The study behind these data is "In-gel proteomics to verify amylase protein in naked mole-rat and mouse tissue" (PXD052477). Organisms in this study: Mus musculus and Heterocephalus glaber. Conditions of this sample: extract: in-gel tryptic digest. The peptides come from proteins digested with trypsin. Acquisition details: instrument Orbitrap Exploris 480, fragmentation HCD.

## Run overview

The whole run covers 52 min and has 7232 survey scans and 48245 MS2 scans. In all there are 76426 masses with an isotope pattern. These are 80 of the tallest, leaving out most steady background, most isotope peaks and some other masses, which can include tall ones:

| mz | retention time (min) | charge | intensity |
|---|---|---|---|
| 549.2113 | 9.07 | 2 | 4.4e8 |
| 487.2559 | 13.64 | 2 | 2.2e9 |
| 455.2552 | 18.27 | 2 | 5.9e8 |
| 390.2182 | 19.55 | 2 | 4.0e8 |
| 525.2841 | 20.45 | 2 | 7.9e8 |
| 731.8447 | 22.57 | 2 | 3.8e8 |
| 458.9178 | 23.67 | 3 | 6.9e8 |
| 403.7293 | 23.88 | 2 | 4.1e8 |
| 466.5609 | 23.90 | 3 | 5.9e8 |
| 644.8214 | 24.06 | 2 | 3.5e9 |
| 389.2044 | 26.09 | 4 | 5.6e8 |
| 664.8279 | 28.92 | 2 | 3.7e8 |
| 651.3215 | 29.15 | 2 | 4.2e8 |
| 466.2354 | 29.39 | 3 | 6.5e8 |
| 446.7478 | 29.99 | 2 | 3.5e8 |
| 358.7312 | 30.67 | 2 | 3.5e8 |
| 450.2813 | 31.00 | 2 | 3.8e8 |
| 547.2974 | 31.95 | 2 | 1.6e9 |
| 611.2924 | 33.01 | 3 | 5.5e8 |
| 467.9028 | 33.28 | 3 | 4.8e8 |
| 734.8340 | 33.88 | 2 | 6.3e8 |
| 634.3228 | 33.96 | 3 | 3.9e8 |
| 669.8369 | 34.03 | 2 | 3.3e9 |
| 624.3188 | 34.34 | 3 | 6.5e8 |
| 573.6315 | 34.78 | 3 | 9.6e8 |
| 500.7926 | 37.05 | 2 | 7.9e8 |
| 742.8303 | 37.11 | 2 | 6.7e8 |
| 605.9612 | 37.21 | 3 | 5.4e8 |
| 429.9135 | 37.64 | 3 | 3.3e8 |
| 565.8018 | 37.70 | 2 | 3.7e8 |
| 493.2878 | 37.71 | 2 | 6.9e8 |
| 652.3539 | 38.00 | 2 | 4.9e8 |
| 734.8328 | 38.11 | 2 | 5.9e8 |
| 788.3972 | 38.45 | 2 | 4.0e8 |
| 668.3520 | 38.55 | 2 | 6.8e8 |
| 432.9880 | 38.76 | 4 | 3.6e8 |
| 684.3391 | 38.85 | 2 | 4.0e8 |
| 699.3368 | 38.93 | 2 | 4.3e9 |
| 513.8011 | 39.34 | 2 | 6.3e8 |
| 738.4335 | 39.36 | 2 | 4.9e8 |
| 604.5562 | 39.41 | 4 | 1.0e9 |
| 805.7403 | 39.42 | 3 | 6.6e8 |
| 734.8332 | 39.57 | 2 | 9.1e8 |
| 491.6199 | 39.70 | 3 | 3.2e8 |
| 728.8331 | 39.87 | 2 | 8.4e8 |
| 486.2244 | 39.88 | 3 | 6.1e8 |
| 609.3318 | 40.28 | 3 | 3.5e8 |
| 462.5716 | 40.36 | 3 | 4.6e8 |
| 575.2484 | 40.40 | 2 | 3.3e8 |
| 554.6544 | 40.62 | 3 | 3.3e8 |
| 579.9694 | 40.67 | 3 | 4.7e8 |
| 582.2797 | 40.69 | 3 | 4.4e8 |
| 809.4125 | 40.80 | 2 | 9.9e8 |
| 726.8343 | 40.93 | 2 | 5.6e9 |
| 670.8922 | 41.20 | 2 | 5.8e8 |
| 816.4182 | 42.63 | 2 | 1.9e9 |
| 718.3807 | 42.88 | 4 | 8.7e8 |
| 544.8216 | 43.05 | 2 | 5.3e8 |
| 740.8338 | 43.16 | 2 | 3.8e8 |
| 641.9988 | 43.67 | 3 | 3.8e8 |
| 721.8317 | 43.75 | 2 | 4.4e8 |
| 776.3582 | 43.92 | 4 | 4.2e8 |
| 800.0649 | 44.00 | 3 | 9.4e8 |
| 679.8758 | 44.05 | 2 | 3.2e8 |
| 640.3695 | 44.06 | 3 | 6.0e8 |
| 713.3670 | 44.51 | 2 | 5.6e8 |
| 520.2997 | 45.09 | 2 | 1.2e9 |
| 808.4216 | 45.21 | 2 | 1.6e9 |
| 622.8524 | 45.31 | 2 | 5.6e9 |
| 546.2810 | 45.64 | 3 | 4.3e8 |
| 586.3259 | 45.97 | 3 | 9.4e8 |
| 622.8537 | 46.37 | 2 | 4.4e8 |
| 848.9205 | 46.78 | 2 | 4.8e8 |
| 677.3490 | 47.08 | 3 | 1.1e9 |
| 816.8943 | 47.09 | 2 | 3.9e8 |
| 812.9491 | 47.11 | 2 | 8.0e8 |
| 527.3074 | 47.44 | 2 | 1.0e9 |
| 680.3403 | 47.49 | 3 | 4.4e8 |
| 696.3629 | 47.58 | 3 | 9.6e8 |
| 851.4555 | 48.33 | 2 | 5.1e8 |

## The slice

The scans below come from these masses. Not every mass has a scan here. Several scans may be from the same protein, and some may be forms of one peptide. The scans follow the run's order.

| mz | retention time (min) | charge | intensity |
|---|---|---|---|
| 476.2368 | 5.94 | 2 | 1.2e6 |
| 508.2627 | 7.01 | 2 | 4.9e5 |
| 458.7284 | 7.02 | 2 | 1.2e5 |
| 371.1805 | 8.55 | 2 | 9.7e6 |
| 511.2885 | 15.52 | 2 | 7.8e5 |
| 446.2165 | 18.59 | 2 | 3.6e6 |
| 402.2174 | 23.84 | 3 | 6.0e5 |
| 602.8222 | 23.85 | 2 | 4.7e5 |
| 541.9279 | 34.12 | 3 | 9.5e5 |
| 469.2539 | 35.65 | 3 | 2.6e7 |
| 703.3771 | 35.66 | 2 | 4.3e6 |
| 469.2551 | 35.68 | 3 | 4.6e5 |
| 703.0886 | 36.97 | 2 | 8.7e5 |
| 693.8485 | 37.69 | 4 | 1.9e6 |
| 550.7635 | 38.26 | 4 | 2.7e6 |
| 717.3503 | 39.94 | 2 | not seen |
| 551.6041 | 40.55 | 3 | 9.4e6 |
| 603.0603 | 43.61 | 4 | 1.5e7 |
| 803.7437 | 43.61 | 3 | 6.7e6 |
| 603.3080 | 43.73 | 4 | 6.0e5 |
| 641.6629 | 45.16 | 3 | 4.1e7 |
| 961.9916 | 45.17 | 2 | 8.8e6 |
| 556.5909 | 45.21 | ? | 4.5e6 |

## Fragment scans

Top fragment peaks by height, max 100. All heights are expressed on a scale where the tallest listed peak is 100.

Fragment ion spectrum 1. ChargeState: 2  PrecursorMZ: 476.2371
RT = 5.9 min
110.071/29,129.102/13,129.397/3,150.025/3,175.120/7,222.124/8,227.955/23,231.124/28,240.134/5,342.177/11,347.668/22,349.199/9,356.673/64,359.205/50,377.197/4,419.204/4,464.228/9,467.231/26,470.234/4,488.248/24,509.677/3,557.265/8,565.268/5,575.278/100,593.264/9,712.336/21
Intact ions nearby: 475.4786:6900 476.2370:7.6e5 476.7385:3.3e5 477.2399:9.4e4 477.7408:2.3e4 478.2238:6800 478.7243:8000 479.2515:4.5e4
Peak identities:
H immonium: 110.07
y1+: 175.12
b2-H2O+: 222.12
b2+: 240.13
y3-NH3+: 342.18
y6-H2O++: 347.67
a3+: 349.20
y6++: 356.67
y3+: 359.21
b3+: 377.20
b4+: 464.23
parent-H2O++: 467.23
y4-H2O+: 470.23
y4+: 488.25
y5-H2O+: 557.27
y5+: 575.28
b5+: 593.26
y6+: 712.34
Matches:
* (-17.03)-QKHSEPSR - near certain
Protein: Neurofilament light polypeptide (Nefl, P08551, Mus musculus)

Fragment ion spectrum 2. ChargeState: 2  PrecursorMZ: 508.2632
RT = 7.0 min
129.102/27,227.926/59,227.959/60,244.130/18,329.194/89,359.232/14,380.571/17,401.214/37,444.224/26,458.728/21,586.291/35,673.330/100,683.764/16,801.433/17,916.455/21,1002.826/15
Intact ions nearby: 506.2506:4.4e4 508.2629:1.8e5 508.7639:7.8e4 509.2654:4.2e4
Peak identities:
internal-DK: 244.13
y3+: 329.19
y8++: 401.21
y4+: 444.22
y9++: 458.73
y6+: 586.29
y7+: 673.33
y8+: 801.43
y9+: 916.46
Matches:
* VDKSAADGPR - near certain
Protein: Phenylalanine--tRNA ligase alpha subunit (Farsa, Q8C0C7, Mus musculus)

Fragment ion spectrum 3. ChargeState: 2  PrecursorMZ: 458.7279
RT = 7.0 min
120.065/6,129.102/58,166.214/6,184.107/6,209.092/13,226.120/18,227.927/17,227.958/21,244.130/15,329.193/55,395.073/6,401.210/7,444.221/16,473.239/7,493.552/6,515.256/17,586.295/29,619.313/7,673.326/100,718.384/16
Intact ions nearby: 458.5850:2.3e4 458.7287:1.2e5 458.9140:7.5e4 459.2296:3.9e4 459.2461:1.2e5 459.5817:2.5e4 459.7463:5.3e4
Relative to scan 2, this peptide measures about 99.07 Da lighter. The two peak together, so the shorter may have broken off the longer in the ion source. Recurring here: scan 2's y3+, y4+, y6+, y7+ and y8++.
Peak identities:
b2-H2O+: 226.12
b2+: 244.13
y3+: 329.19
y8++: 401.21
y4+: 444.22
b5+: 473.24
y5+: 515.26
y6+: 586.30
y7+: 673.33
Matches:
* DKSAADGPR - near certain
Protein: Phenylalanine--tRNA ligase alpha subunit (Farsa, Q8C0C7, Mus musculus)

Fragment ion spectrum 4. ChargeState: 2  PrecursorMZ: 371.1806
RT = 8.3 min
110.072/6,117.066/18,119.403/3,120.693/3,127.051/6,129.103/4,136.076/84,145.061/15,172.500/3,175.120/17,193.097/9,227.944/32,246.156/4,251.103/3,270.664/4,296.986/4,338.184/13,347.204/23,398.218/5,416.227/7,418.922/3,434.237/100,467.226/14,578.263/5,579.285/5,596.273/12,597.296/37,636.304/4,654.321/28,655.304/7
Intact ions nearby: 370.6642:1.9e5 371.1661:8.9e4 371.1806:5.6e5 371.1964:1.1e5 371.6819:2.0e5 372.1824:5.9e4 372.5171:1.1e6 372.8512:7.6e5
Peak identities:
a2+: 117.07
b2-H2O+: 127.05
Y immonium: 136.08
b2+: 145.06
y1+: 175.12
y2+: 246.16
internal-YS: 251.10
y3+: 347.20
y4-H2O+: 416.23
y4+: 434.24
y5-H2O+: 579.29
y5+: 597.30
y6-H2O+: 636.30
y6+: 654.32
Matches:
* SGYSTAR - near certain
Protein: Neurofilament light polypeptide (Nefl, P08551, Mus musculus)

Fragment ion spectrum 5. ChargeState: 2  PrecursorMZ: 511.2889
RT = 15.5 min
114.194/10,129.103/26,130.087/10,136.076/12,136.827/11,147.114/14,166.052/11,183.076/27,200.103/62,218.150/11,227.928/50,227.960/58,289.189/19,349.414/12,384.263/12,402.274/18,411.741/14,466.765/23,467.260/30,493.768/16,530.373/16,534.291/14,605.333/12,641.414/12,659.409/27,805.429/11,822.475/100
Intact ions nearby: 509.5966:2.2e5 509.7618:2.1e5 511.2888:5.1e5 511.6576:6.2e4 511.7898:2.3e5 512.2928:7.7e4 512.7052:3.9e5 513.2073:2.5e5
Peak identities:
y1-H2O+: 129.10
y1-NH3+: 130.09
Y immonium: 136.08
y1+: 147.11
b2-NH3+: 183.08
b2+: 200.10
y2+: 218.15
y3+: 289.19
y4-H2O+: 384.26
y4+: 402.27
y7++: 411.74
y8-H2O++: 466.77
y8-NH3++: 467.26
y5+: 530.37
internal-YEKL: 534.29
y6+: 659.41
y7+: 822.48
Matches:
* AQYEKLAAK - near certain
Protein: Neurofilament light polypeptide (Nefl, P08551, Mus musculus)

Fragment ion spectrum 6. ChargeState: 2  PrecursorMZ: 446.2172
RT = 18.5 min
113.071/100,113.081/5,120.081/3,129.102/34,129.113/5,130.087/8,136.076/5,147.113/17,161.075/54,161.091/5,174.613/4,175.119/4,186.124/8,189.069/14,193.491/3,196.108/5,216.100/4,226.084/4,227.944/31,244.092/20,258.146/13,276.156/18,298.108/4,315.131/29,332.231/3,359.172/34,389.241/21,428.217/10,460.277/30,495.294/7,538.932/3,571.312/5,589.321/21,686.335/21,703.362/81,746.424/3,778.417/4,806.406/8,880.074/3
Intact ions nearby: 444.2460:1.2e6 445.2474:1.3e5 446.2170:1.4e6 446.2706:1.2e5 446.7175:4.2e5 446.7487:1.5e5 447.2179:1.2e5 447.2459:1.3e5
Peak identities:
y1-H2O+: 129.10
y1-NH3+: 130.09
y1+: 147.11
a2+: 161.08
b2+: 189.07
internal-NE-CO: 216.10
internal-NE-H2O: 226.08
internal-NE: 244.09
y2-H2O+: 258.15
y2+: 276.16
internal-NEA: 315.13
y3+: 389.24
internal-NEAL: 428.22
y4+: 460.28
y5-H2O+: 571.31
y5+: 589.32
y6-NH3+: 686.34
y6+: 703.36
Matches:
* GMNEALEK - near certain
Protein: Neurofilament light polypeptide (Nefl, P08551, Mus musculus)

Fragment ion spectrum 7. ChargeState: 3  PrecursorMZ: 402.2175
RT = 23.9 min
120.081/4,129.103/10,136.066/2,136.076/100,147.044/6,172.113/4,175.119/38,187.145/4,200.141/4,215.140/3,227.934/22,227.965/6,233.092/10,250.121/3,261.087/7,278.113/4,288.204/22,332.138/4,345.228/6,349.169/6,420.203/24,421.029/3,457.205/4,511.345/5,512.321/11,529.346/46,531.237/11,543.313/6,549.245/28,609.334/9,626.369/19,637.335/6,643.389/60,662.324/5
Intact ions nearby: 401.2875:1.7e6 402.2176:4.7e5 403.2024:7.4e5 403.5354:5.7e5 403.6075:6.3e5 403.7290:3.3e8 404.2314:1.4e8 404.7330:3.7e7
Peak identities:
y1+: 175.12
b2+: 200.14
y2-NH3+: 332.14
y2+: 349.17
y3+: 420.20
y4-H2O+: 531.24
b5+: 543.31
y4+: 549.25
y5+: 662.32
Matches:
* AKTLEIEAC(+71.04)R - very likely
Protein: Neurofilament light polypeptide (Nefl, P08551, Mus musculus)

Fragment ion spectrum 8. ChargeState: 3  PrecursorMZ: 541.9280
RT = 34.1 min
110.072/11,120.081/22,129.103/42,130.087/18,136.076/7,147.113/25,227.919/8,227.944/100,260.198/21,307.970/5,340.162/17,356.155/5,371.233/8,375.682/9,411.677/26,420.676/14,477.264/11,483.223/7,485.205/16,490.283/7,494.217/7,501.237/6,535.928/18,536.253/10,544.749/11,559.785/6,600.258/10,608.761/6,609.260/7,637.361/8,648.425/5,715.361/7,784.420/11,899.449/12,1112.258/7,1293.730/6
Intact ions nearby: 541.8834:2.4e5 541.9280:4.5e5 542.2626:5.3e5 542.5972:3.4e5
Peak identities:
H immonium: 110.07
F immonium: 120.08
y1-H2O+: 129.10
y1-NH3+: 130.09
y1+: 147.11
y2+: 260.20
y3-H2O+: 371.23
b8-H2O++: 411.68
b8++: 420.68
b5-H2O+: 483.22
b9-H2O++: 485.21
y4+: 490.28
b9++: 494.22
b5+: 501.24
parent-H2O+++: 535.93
parent-NH3+++: 536.25
b11-H2O++: 609.26
y5+: 637.36
y6+: 784.42
y7+: 899.45
Matches:
* EGAKDSHDFFTEIK - near certain
Protein: Aldehyde dehydrogenase family 8 member A1 (GW7_10564, G5AS58, Heterocephalus glaber)

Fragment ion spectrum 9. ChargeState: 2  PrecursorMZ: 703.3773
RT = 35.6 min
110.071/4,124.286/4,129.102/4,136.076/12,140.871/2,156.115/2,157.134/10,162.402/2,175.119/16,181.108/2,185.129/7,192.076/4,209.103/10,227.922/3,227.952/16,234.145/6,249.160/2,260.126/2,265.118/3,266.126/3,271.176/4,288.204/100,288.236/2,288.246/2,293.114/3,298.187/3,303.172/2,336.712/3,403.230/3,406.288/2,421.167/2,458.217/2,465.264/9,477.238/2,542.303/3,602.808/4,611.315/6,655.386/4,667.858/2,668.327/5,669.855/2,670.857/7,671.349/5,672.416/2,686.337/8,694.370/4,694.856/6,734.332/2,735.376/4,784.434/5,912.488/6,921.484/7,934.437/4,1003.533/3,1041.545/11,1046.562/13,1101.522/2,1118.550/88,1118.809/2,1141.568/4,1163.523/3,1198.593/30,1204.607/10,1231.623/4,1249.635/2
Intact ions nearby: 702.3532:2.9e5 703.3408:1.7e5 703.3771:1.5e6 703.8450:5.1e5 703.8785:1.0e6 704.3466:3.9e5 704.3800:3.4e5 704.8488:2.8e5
Peak identities:
Y immonium: 136.08
a2+: 157.13
y1+: 175.12
b2+: 185.13
internal-YE-CO: 265.12
y2-NH3+: 271.18
y2+: 288.20
internal-YE: 293.11
y5++: 336.71
y3+: 403.23
y7++: 465.26
b4+: 477.24
y4-NH3+: 542.30
y9-NH3++: 602.81
y9++: 611.32
y5-NH3+: 655.39
y10++: 667.86
y5+: 672.42
parent-H2O++: 694.37
b6+: 734.33
y6-NH3+: 784.43
y7-NH3+: 912.49
b9-NH3+: 1101.52
b9+: 1118.55
y9-NH3+: 1204.61
b10+: 1231.62
Matches:
* ALYEQEIRDLR - near certain
Protein: Neurofilament light polypeptide (Nefl, P08551, Mus musculus)

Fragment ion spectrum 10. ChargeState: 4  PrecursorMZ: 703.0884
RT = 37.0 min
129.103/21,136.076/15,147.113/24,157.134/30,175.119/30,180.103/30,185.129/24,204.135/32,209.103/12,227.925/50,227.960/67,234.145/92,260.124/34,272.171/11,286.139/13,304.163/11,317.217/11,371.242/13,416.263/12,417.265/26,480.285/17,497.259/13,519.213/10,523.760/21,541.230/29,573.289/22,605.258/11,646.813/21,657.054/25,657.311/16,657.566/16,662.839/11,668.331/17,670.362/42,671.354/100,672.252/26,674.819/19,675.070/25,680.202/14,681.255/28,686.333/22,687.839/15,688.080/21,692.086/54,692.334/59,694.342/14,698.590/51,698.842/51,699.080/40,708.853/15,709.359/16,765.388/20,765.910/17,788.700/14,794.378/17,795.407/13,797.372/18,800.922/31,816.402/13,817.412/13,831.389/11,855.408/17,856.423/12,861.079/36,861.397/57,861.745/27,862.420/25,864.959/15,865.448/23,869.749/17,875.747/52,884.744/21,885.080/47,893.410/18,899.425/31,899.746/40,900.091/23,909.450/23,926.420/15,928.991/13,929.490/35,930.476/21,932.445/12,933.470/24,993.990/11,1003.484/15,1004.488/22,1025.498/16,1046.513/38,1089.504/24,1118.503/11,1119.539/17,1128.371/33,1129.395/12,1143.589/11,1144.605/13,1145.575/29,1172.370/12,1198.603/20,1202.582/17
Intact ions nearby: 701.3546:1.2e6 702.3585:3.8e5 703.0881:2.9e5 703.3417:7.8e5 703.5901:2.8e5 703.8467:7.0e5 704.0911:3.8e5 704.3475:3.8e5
Peak identities:
a2+: 157.13
y1+: 175.12
b2+: 185.13
y3-H2O+: 371.24
b10++: 541.23
b11++: 605.26
y24++++: 674.82
y24++++ isotope: 675.07
parent-H2O++++: 698.59
parent-NH3++++: 698.84
y12++: 708.85
y12++ isotope: 709.36
y13++: 765.39
y14++: 800.92
y15-NH3++: 856.42
y15++: 864.96
y23+++: 875.75
y24+++: 899.43
y16++: 928.99
b17++: 932.45
y17-H2O++: 1003.48
Matches:
* LAAEDATNEKQALQGEREGLEETLR and a calcium ion in place of two protons (+37.947 Da), position not fixed by the fragments - toss-up
Protein: Neurofilament light polypeptide (Nefl, P08551, Mus musculus), if the peptide is right

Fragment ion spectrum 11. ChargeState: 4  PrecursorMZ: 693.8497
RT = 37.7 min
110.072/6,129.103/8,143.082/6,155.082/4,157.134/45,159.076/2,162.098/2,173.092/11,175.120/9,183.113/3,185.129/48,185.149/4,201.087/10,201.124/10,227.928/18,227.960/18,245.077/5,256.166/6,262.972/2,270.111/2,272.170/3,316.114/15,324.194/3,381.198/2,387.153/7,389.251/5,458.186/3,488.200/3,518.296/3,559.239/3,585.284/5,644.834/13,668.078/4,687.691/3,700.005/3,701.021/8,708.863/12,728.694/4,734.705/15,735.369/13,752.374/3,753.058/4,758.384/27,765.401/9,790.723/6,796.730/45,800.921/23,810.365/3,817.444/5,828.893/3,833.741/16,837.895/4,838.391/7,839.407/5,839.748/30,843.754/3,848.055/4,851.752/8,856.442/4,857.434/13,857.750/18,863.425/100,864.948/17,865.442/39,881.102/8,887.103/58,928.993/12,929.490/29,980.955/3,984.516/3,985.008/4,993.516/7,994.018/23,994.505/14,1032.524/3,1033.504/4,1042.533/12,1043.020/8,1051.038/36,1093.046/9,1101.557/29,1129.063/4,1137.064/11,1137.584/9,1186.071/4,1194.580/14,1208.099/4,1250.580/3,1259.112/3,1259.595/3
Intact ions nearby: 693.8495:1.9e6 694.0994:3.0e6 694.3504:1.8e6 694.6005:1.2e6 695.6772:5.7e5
Peak identities:
internal-AA: 143.08
internal-AT-H2O: 155.08
a2+: 157.13
internal-AT: 173.09
y1+: 175.12
b2+: 185.13
internal-AE: 201.09
internal-ED: 245.08
b3+: 256.17
internal-AED: 316.11
internal-AAED: 387.15
y3+: 389.25
y4+: 518.30
y11++: 644.83
y18+++: 701.02
y12++: 708.86
y19+++: 734.71
b21+++: 752.37
y20+++: 758.38
y13++: 765.40
y21+++: 796.73
y14++: 800.92
y7+: 817.44
y22+++: 839.75
y15-H2O++: 856.44
y23+++: 863.43
y15++: 865.44
y24+++: 887.10
y16++: 929.49
y17-H2O++: 985.01
y17++: 994.02
y18-NH3++: 1042.53
y18++: 1051.04
y19-NH3++: 1093.05
y19++: 1101.56
y20++: 1137.06
y21-NH3++: 1186.07
y21++: 1194.58
y22-NH3++: 1250.58
y22++: 1259.11
Matches:
* LAAEDATNEKQ(+0.98)ALQGEREGLEETLR - likely
* LAAEDATN(+0.98)EKQALQGEREGLEETLR - long shot
Protein: Neurofilament light polypeptide (Nefl, P08551, Mus musculus)

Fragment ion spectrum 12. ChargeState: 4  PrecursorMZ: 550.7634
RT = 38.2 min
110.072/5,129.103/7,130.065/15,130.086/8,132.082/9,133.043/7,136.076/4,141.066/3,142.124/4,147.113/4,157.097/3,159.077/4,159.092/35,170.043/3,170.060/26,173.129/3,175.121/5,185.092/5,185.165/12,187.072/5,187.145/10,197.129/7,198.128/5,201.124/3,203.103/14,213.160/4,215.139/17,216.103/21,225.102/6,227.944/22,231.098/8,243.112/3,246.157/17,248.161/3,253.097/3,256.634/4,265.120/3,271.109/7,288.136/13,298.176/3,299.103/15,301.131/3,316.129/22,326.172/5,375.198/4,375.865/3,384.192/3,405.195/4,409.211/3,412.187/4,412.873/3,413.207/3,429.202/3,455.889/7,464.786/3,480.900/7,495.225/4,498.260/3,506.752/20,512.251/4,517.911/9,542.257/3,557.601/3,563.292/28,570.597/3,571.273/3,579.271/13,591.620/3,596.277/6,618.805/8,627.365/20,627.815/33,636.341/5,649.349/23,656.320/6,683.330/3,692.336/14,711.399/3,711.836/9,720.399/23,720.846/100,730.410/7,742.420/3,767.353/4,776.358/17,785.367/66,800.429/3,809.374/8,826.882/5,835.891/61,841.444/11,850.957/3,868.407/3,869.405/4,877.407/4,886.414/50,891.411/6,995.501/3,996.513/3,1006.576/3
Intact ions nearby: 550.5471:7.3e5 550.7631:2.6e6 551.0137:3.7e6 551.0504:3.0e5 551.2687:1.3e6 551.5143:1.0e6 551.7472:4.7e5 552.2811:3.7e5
Peak identities:
H immonium: 110.07
internal-EG-CO: 159.08
W immonium: 159.09
y1+: 175.12
internal-TT-H2O: 185.09
internal-EG: 187.07
internal-LT-CO: 187.15
internal-LT-H2O: 197.13
internal-TT: 203.10
internal-LT: 215.14
internal-TE: 231.10
y2+: 246.16
y4++: 256.63
a2+: 288.14
b2+: 316.13
y3+: 375.20
y10+++: 375.87
internal-GEEI: 429.20
y13+++: 480.90
y4-NH3+: 495.23
y9++: 506.75
y4+: 512.25
y15+++: 557.60
y10++: 563.29
y11-H2O++: 618.81
y11++: 627.82
y6+: 656.32
y12-H2O++: 683.33
y12++: 692.34
y13-H2O++: 711.84
y13++: 720.85
y7-H2O+: 767.35
y14-H2O++: 776.36
y7+: 785.37
y15-H2O++: 826.88
y15++: 835.89
y16-H2O++: 877.41
y16++: 886.41
Matches:
* WELTTEGEEIAREGSHEAR - near certain
Protein: Phenylalanine--tRNA ligase alpha subunit (Farsa, Q8C0C7, Mus musculus)

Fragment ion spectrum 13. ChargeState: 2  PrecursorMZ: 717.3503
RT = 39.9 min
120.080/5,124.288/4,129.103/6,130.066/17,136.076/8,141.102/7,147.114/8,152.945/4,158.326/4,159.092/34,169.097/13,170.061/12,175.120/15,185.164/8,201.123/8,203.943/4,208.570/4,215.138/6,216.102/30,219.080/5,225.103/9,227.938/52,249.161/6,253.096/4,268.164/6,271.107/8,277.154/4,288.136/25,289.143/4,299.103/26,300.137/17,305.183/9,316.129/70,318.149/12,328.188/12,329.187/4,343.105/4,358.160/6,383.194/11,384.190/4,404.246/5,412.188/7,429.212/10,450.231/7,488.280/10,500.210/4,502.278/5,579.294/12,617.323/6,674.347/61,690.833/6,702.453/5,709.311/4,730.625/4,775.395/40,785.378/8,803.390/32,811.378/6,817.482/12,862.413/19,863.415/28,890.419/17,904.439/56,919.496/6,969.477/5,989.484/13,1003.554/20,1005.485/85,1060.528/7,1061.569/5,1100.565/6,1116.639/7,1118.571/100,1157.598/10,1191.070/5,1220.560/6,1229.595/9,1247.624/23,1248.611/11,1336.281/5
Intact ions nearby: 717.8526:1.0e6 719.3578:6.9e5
Peak identities:
W immonium: 159.09
y1+: 175.12
internal-LT: 215.14
a2+: 288.14
b2+: 316.13
b3+: 429.21
y4+: 488.28
y5+: 617.32
y6+: 674.35
y7-H2O+: 785.38
y7+: 803.39
y8+: 904.44
y9+: 1005.49
y10-H2O+: 1100.57
y10+: 1118.57
y11-H2O+: 1229.60
y11+: 1247.62
Matches:
* WELTTEGEEIAR - near certain
Protein: Phenylalanine--tRNA ligase alpha subunit (Farsa, Q8C0C7, Mus musculus)

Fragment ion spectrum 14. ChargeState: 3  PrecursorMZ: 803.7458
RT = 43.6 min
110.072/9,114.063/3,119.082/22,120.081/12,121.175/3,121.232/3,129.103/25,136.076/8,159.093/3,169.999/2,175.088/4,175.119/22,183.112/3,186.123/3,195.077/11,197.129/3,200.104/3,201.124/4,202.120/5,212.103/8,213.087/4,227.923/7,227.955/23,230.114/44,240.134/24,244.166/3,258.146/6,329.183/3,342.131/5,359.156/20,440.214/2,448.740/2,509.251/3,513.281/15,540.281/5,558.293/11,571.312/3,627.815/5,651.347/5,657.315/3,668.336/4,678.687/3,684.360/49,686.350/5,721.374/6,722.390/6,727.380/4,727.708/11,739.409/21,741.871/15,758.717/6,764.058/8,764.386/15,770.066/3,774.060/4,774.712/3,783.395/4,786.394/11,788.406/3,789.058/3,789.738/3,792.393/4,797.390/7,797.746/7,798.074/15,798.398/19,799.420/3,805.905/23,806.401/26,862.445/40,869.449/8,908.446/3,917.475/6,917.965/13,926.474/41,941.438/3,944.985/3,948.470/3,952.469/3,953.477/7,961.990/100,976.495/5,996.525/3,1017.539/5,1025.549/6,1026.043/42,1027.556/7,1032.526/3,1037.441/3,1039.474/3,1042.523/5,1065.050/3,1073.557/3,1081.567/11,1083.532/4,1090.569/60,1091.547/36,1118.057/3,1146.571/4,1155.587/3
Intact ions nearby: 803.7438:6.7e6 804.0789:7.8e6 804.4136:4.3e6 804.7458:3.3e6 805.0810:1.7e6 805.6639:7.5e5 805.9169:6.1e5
Peak identities:
F immonium: 120.08
y1+: 175.12
internal-AQ: 200.10
a2+: 202.12
b2-H2O+: 212.10
b2-NH3+: 213.09
b2+: 230.11
internal-EK-H2O: 240.13
internal-EK: 258.15
internal-EKA: 329.18
b3-NH3+: 342.13
b3+: 359.16
y8++: 513.28
b5-H2O+: 540.28
b5+: 558.29
y10++: 627.82
y5+: 651.35
b6-H2O+: 668.34
y11++: 684.36
b6+: 686.35
y6+: 722.39
y18+++: 727.38
y12++: 741.87
y19+++: 770.07
y13-NH3++: 797.39
parent-H2O+++: 797.75
parent-NH3+++: 798.07
b7+: 799.42
y13++: 805.91
y13++ isotope: 806.40
y14++: 862.45
y7+: 869.45
y15-H2O++: 917.48
y15-NH3++: 917.97
y15++: 926.47
y16-NH3++: 953.48
y16++: 961.99
y17-NH3++: 1017.54
y8+: 1025.55
y17++: 1026.04
b9+: 1042.52
y18-H2O++: 1081.57
y18++: 1090.57
b19++: 1118.06
b10+: 1155.59
Matches:
* TQEKAQLQDLNDRFASFIER - near certain
Protein: Neurofilament light polypeptide (Nefl, P08551, Mus musculus)

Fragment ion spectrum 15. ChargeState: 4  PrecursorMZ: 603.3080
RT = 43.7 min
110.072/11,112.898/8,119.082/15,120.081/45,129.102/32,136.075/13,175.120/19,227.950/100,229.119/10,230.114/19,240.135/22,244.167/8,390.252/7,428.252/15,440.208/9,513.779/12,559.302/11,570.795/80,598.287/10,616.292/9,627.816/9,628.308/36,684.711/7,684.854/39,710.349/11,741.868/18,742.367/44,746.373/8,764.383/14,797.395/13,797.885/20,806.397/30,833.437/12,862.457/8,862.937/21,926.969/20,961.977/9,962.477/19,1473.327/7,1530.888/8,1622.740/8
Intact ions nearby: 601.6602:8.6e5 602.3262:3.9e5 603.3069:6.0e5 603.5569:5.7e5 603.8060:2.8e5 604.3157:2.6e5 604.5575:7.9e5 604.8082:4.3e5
Against scan 14, the neutral mass is about 0.99 Da heavier. Recurring here: that scan's b2+ and y1+. Moved by the same mass, divided by the ion's charge: that scan's y10++ to 628.31, y11++ to 684.85, y12++ to 742.37, y13++ to 806.40, y14++ to 862.94.
Peak identities:
F immonium: 120.08
y1+: 175.12
internal-DL: 229.12
b2+: 230.11
y9++: 570.80
y10++: 628.31
y11++: 684.85
y12++: 742.37
y13-H2O++: 797.40
y13-NH3++: 797.89
y13++: 806.40
y14++: 862.94
y15++: 926.97
y16++: 962.48
Matches:
* TQEKAQLQDLN(+0.98)DRFASFIER - near certain
Protein: Neurofilament light polypeptide (Nefl, P08551, Mus musculus)

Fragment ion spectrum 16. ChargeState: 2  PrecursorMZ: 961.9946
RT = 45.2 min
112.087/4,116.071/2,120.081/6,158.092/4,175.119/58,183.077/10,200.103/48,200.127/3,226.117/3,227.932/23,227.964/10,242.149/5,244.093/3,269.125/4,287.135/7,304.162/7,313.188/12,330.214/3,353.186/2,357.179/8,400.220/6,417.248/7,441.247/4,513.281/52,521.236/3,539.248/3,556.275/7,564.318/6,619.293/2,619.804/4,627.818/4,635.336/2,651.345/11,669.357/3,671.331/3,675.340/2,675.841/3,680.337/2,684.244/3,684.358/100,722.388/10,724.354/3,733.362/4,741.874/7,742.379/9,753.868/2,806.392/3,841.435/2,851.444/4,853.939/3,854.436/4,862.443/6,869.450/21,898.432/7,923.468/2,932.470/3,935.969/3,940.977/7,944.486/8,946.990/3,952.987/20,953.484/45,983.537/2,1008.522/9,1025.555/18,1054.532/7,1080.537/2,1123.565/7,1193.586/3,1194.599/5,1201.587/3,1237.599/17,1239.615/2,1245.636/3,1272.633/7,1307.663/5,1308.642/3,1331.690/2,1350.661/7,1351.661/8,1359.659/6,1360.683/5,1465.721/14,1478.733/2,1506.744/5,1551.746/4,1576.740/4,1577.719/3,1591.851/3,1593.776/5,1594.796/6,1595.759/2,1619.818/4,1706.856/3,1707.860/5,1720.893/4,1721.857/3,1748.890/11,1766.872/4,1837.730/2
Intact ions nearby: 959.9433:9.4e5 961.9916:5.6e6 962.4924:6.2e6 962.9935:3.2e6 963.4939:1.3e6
Against scan 14, the neutral mass is about 486.24 Da lighter. The peaks in common include scan 14's y6+, y7+, y8+, y8++, y10++, y11++, y12++ and y14++. Shifted by that mass: scan 14's b6+ to 200.10 (b2+ here), b7+ to 313.19 (b3+ here), b9+ to 556.28 (b5+ here), b10+ to 669.36 (b6+ here).
Peak identities:
R-NH3 immonium: 112.09
F immonium: 120.08
y1-NH3+: 158.09
y1+: 175.12
b2-NH3+: 183.08
b2+: 200.10
internal-QL: 242.15
internal-QD: 244.09
y2-NH3+: 287.14
y2+: 304.16
b3+: 313.19
internal-LQD: 357.18
y3-NH3+: 400.22
y3+: 417.25
b4+: 441.25
y8++: 513.28
b5-NH3+: 539.25
b5+: 556.28
y4+: 564.32
y10-NH3++: 619.29
y10++: 627.82
y5+: 651.35
b6+: 669.36
b12-H2O++: 671.33
y11-H2O++: 675.34
y11-NH3++: 675.84
b12++: 680.34
y11++: 684.36
y6+: 722.39
y12-NH3++: 733.36
y12++: 741.87
y12++ isotope: 742.38
b13++: 753.87
y7-H2O+: 851.44
y14-NH3++: 853.94
y14-NH3++ isotope: 854.44
y14++: 862.44
y7+: 869.45
b8+: 898.43
parent-H2O++: 952.99
parent-NH3++: 953.48
y8-NH3+: 1008.52
y8+: 1025.56
b9+: 1054.53
y9-NH3+: 1123.57
b10+: 1201.59
y10-NH3+: 1237.60
b11+: 1272.63
y11-NH3+: 1350.66
y11-NH3+ isotope: 1351.66
b12+: 1359.66
y12-NH3+: 1465.72
a13+: 1478.73
b13+: 1506.74
y13-NH3+: 1593.78
b14+: 1619.82
y14-NH3+: 1706.86
y14-NH3+ isotope: 1707.86
b15+: 1748.89
Matches:
* AQLQDLNDRFASFIER - near certain
Protein: Neurofilament light polypeptide (Nefl, P08551, Mus musculus)

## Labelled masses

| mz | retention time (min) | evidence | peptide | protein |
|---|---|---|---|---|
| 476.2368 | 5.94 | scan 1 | (-17.03)-QKHSEPSR | Nefl |
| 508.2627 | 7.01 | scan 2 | VDKSAADGPR | Farsa |
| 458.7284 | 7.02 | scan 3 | DKSAADGPR | Farsa |
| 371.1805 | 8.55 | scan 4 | SGYSTAR | Nefl |
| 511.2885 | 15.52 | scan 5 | AQYEKLAAK | Nefl |
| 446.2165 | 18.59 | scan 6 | GMNEALEK | Nefl |
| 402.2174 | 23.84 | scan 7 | AKTLEIEAC(+71.04)R | Nefl |
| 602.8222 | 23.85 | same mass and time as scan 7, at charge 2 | AKTLEIEAC(+71.04)R | Nefl |
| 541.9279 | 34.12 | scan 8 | EGAKDSHDFFTEIK | Aldehyde dehydrogenase family 8 member A1 (G5AS58) |
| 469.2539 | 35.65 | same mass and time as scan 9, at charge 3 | ALYEQEIRDLR | Nefl |
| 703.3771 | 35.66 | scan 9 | ALYEQEIRDLR | Nefl |
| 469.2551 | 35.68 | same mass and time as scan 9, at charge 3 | ALYEQEIRDLR | Nefl |
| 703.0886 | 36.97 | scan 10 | LAAEDATNEKQALQGEREGLEETLR + a calcium ion in place of two protons (+37.947 Da) (site open) (only a guess) | Nefl, if the peptide is right |
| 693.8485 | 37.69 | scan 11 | LAAEDATNEKQ(+0.98)ALQGEREGLEETLR (site uncertain) | Nefl |
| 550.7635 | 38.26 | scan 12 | WELTTEGEEIAREGSHEAR | Farsa |
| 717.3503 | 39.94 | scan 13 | WELTTEGEEIAR | Farsa |
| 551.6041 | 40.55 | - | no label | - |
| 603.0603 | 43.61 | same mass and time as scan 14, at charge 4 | TQEKAQLQDLNDRFASFIER | Nefl |
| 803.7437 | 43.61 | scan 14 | TQEKAQLQDLNDRFASFIER | Nefl |
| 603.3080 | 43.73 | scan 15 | TQEKAQLQDLN(+0.98)DRFASFIER | Nefl |
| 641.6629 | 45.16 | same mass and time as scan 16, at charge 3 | AQLQDLNDRFASFIER | Nefl |
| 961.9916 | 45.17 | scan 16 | AQLQDLNDRFASFIER | Nefl |
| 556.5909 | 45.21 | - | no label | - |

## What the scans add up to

- Scans 1, 4, 5, 6, 7, 9, 11, 14, 15 and 16: 9 peptides of Neurofilament light polypeptide (Nefl, P08551, Mus musculus). These scans cover residues 31-37, 88-107, 127-134, 137-172, 264-272 and 315-332 of its 543 residues. Scan 10 may belong here too.
- Scans 2, 3, 12 and 13: 4 peptides of Phenylalanine--tRNA ligase alpha subunit (Farsa, Q8C0C7, Mus musculus). These scans cover residues 61-79 and 115-124 of its 508 residues.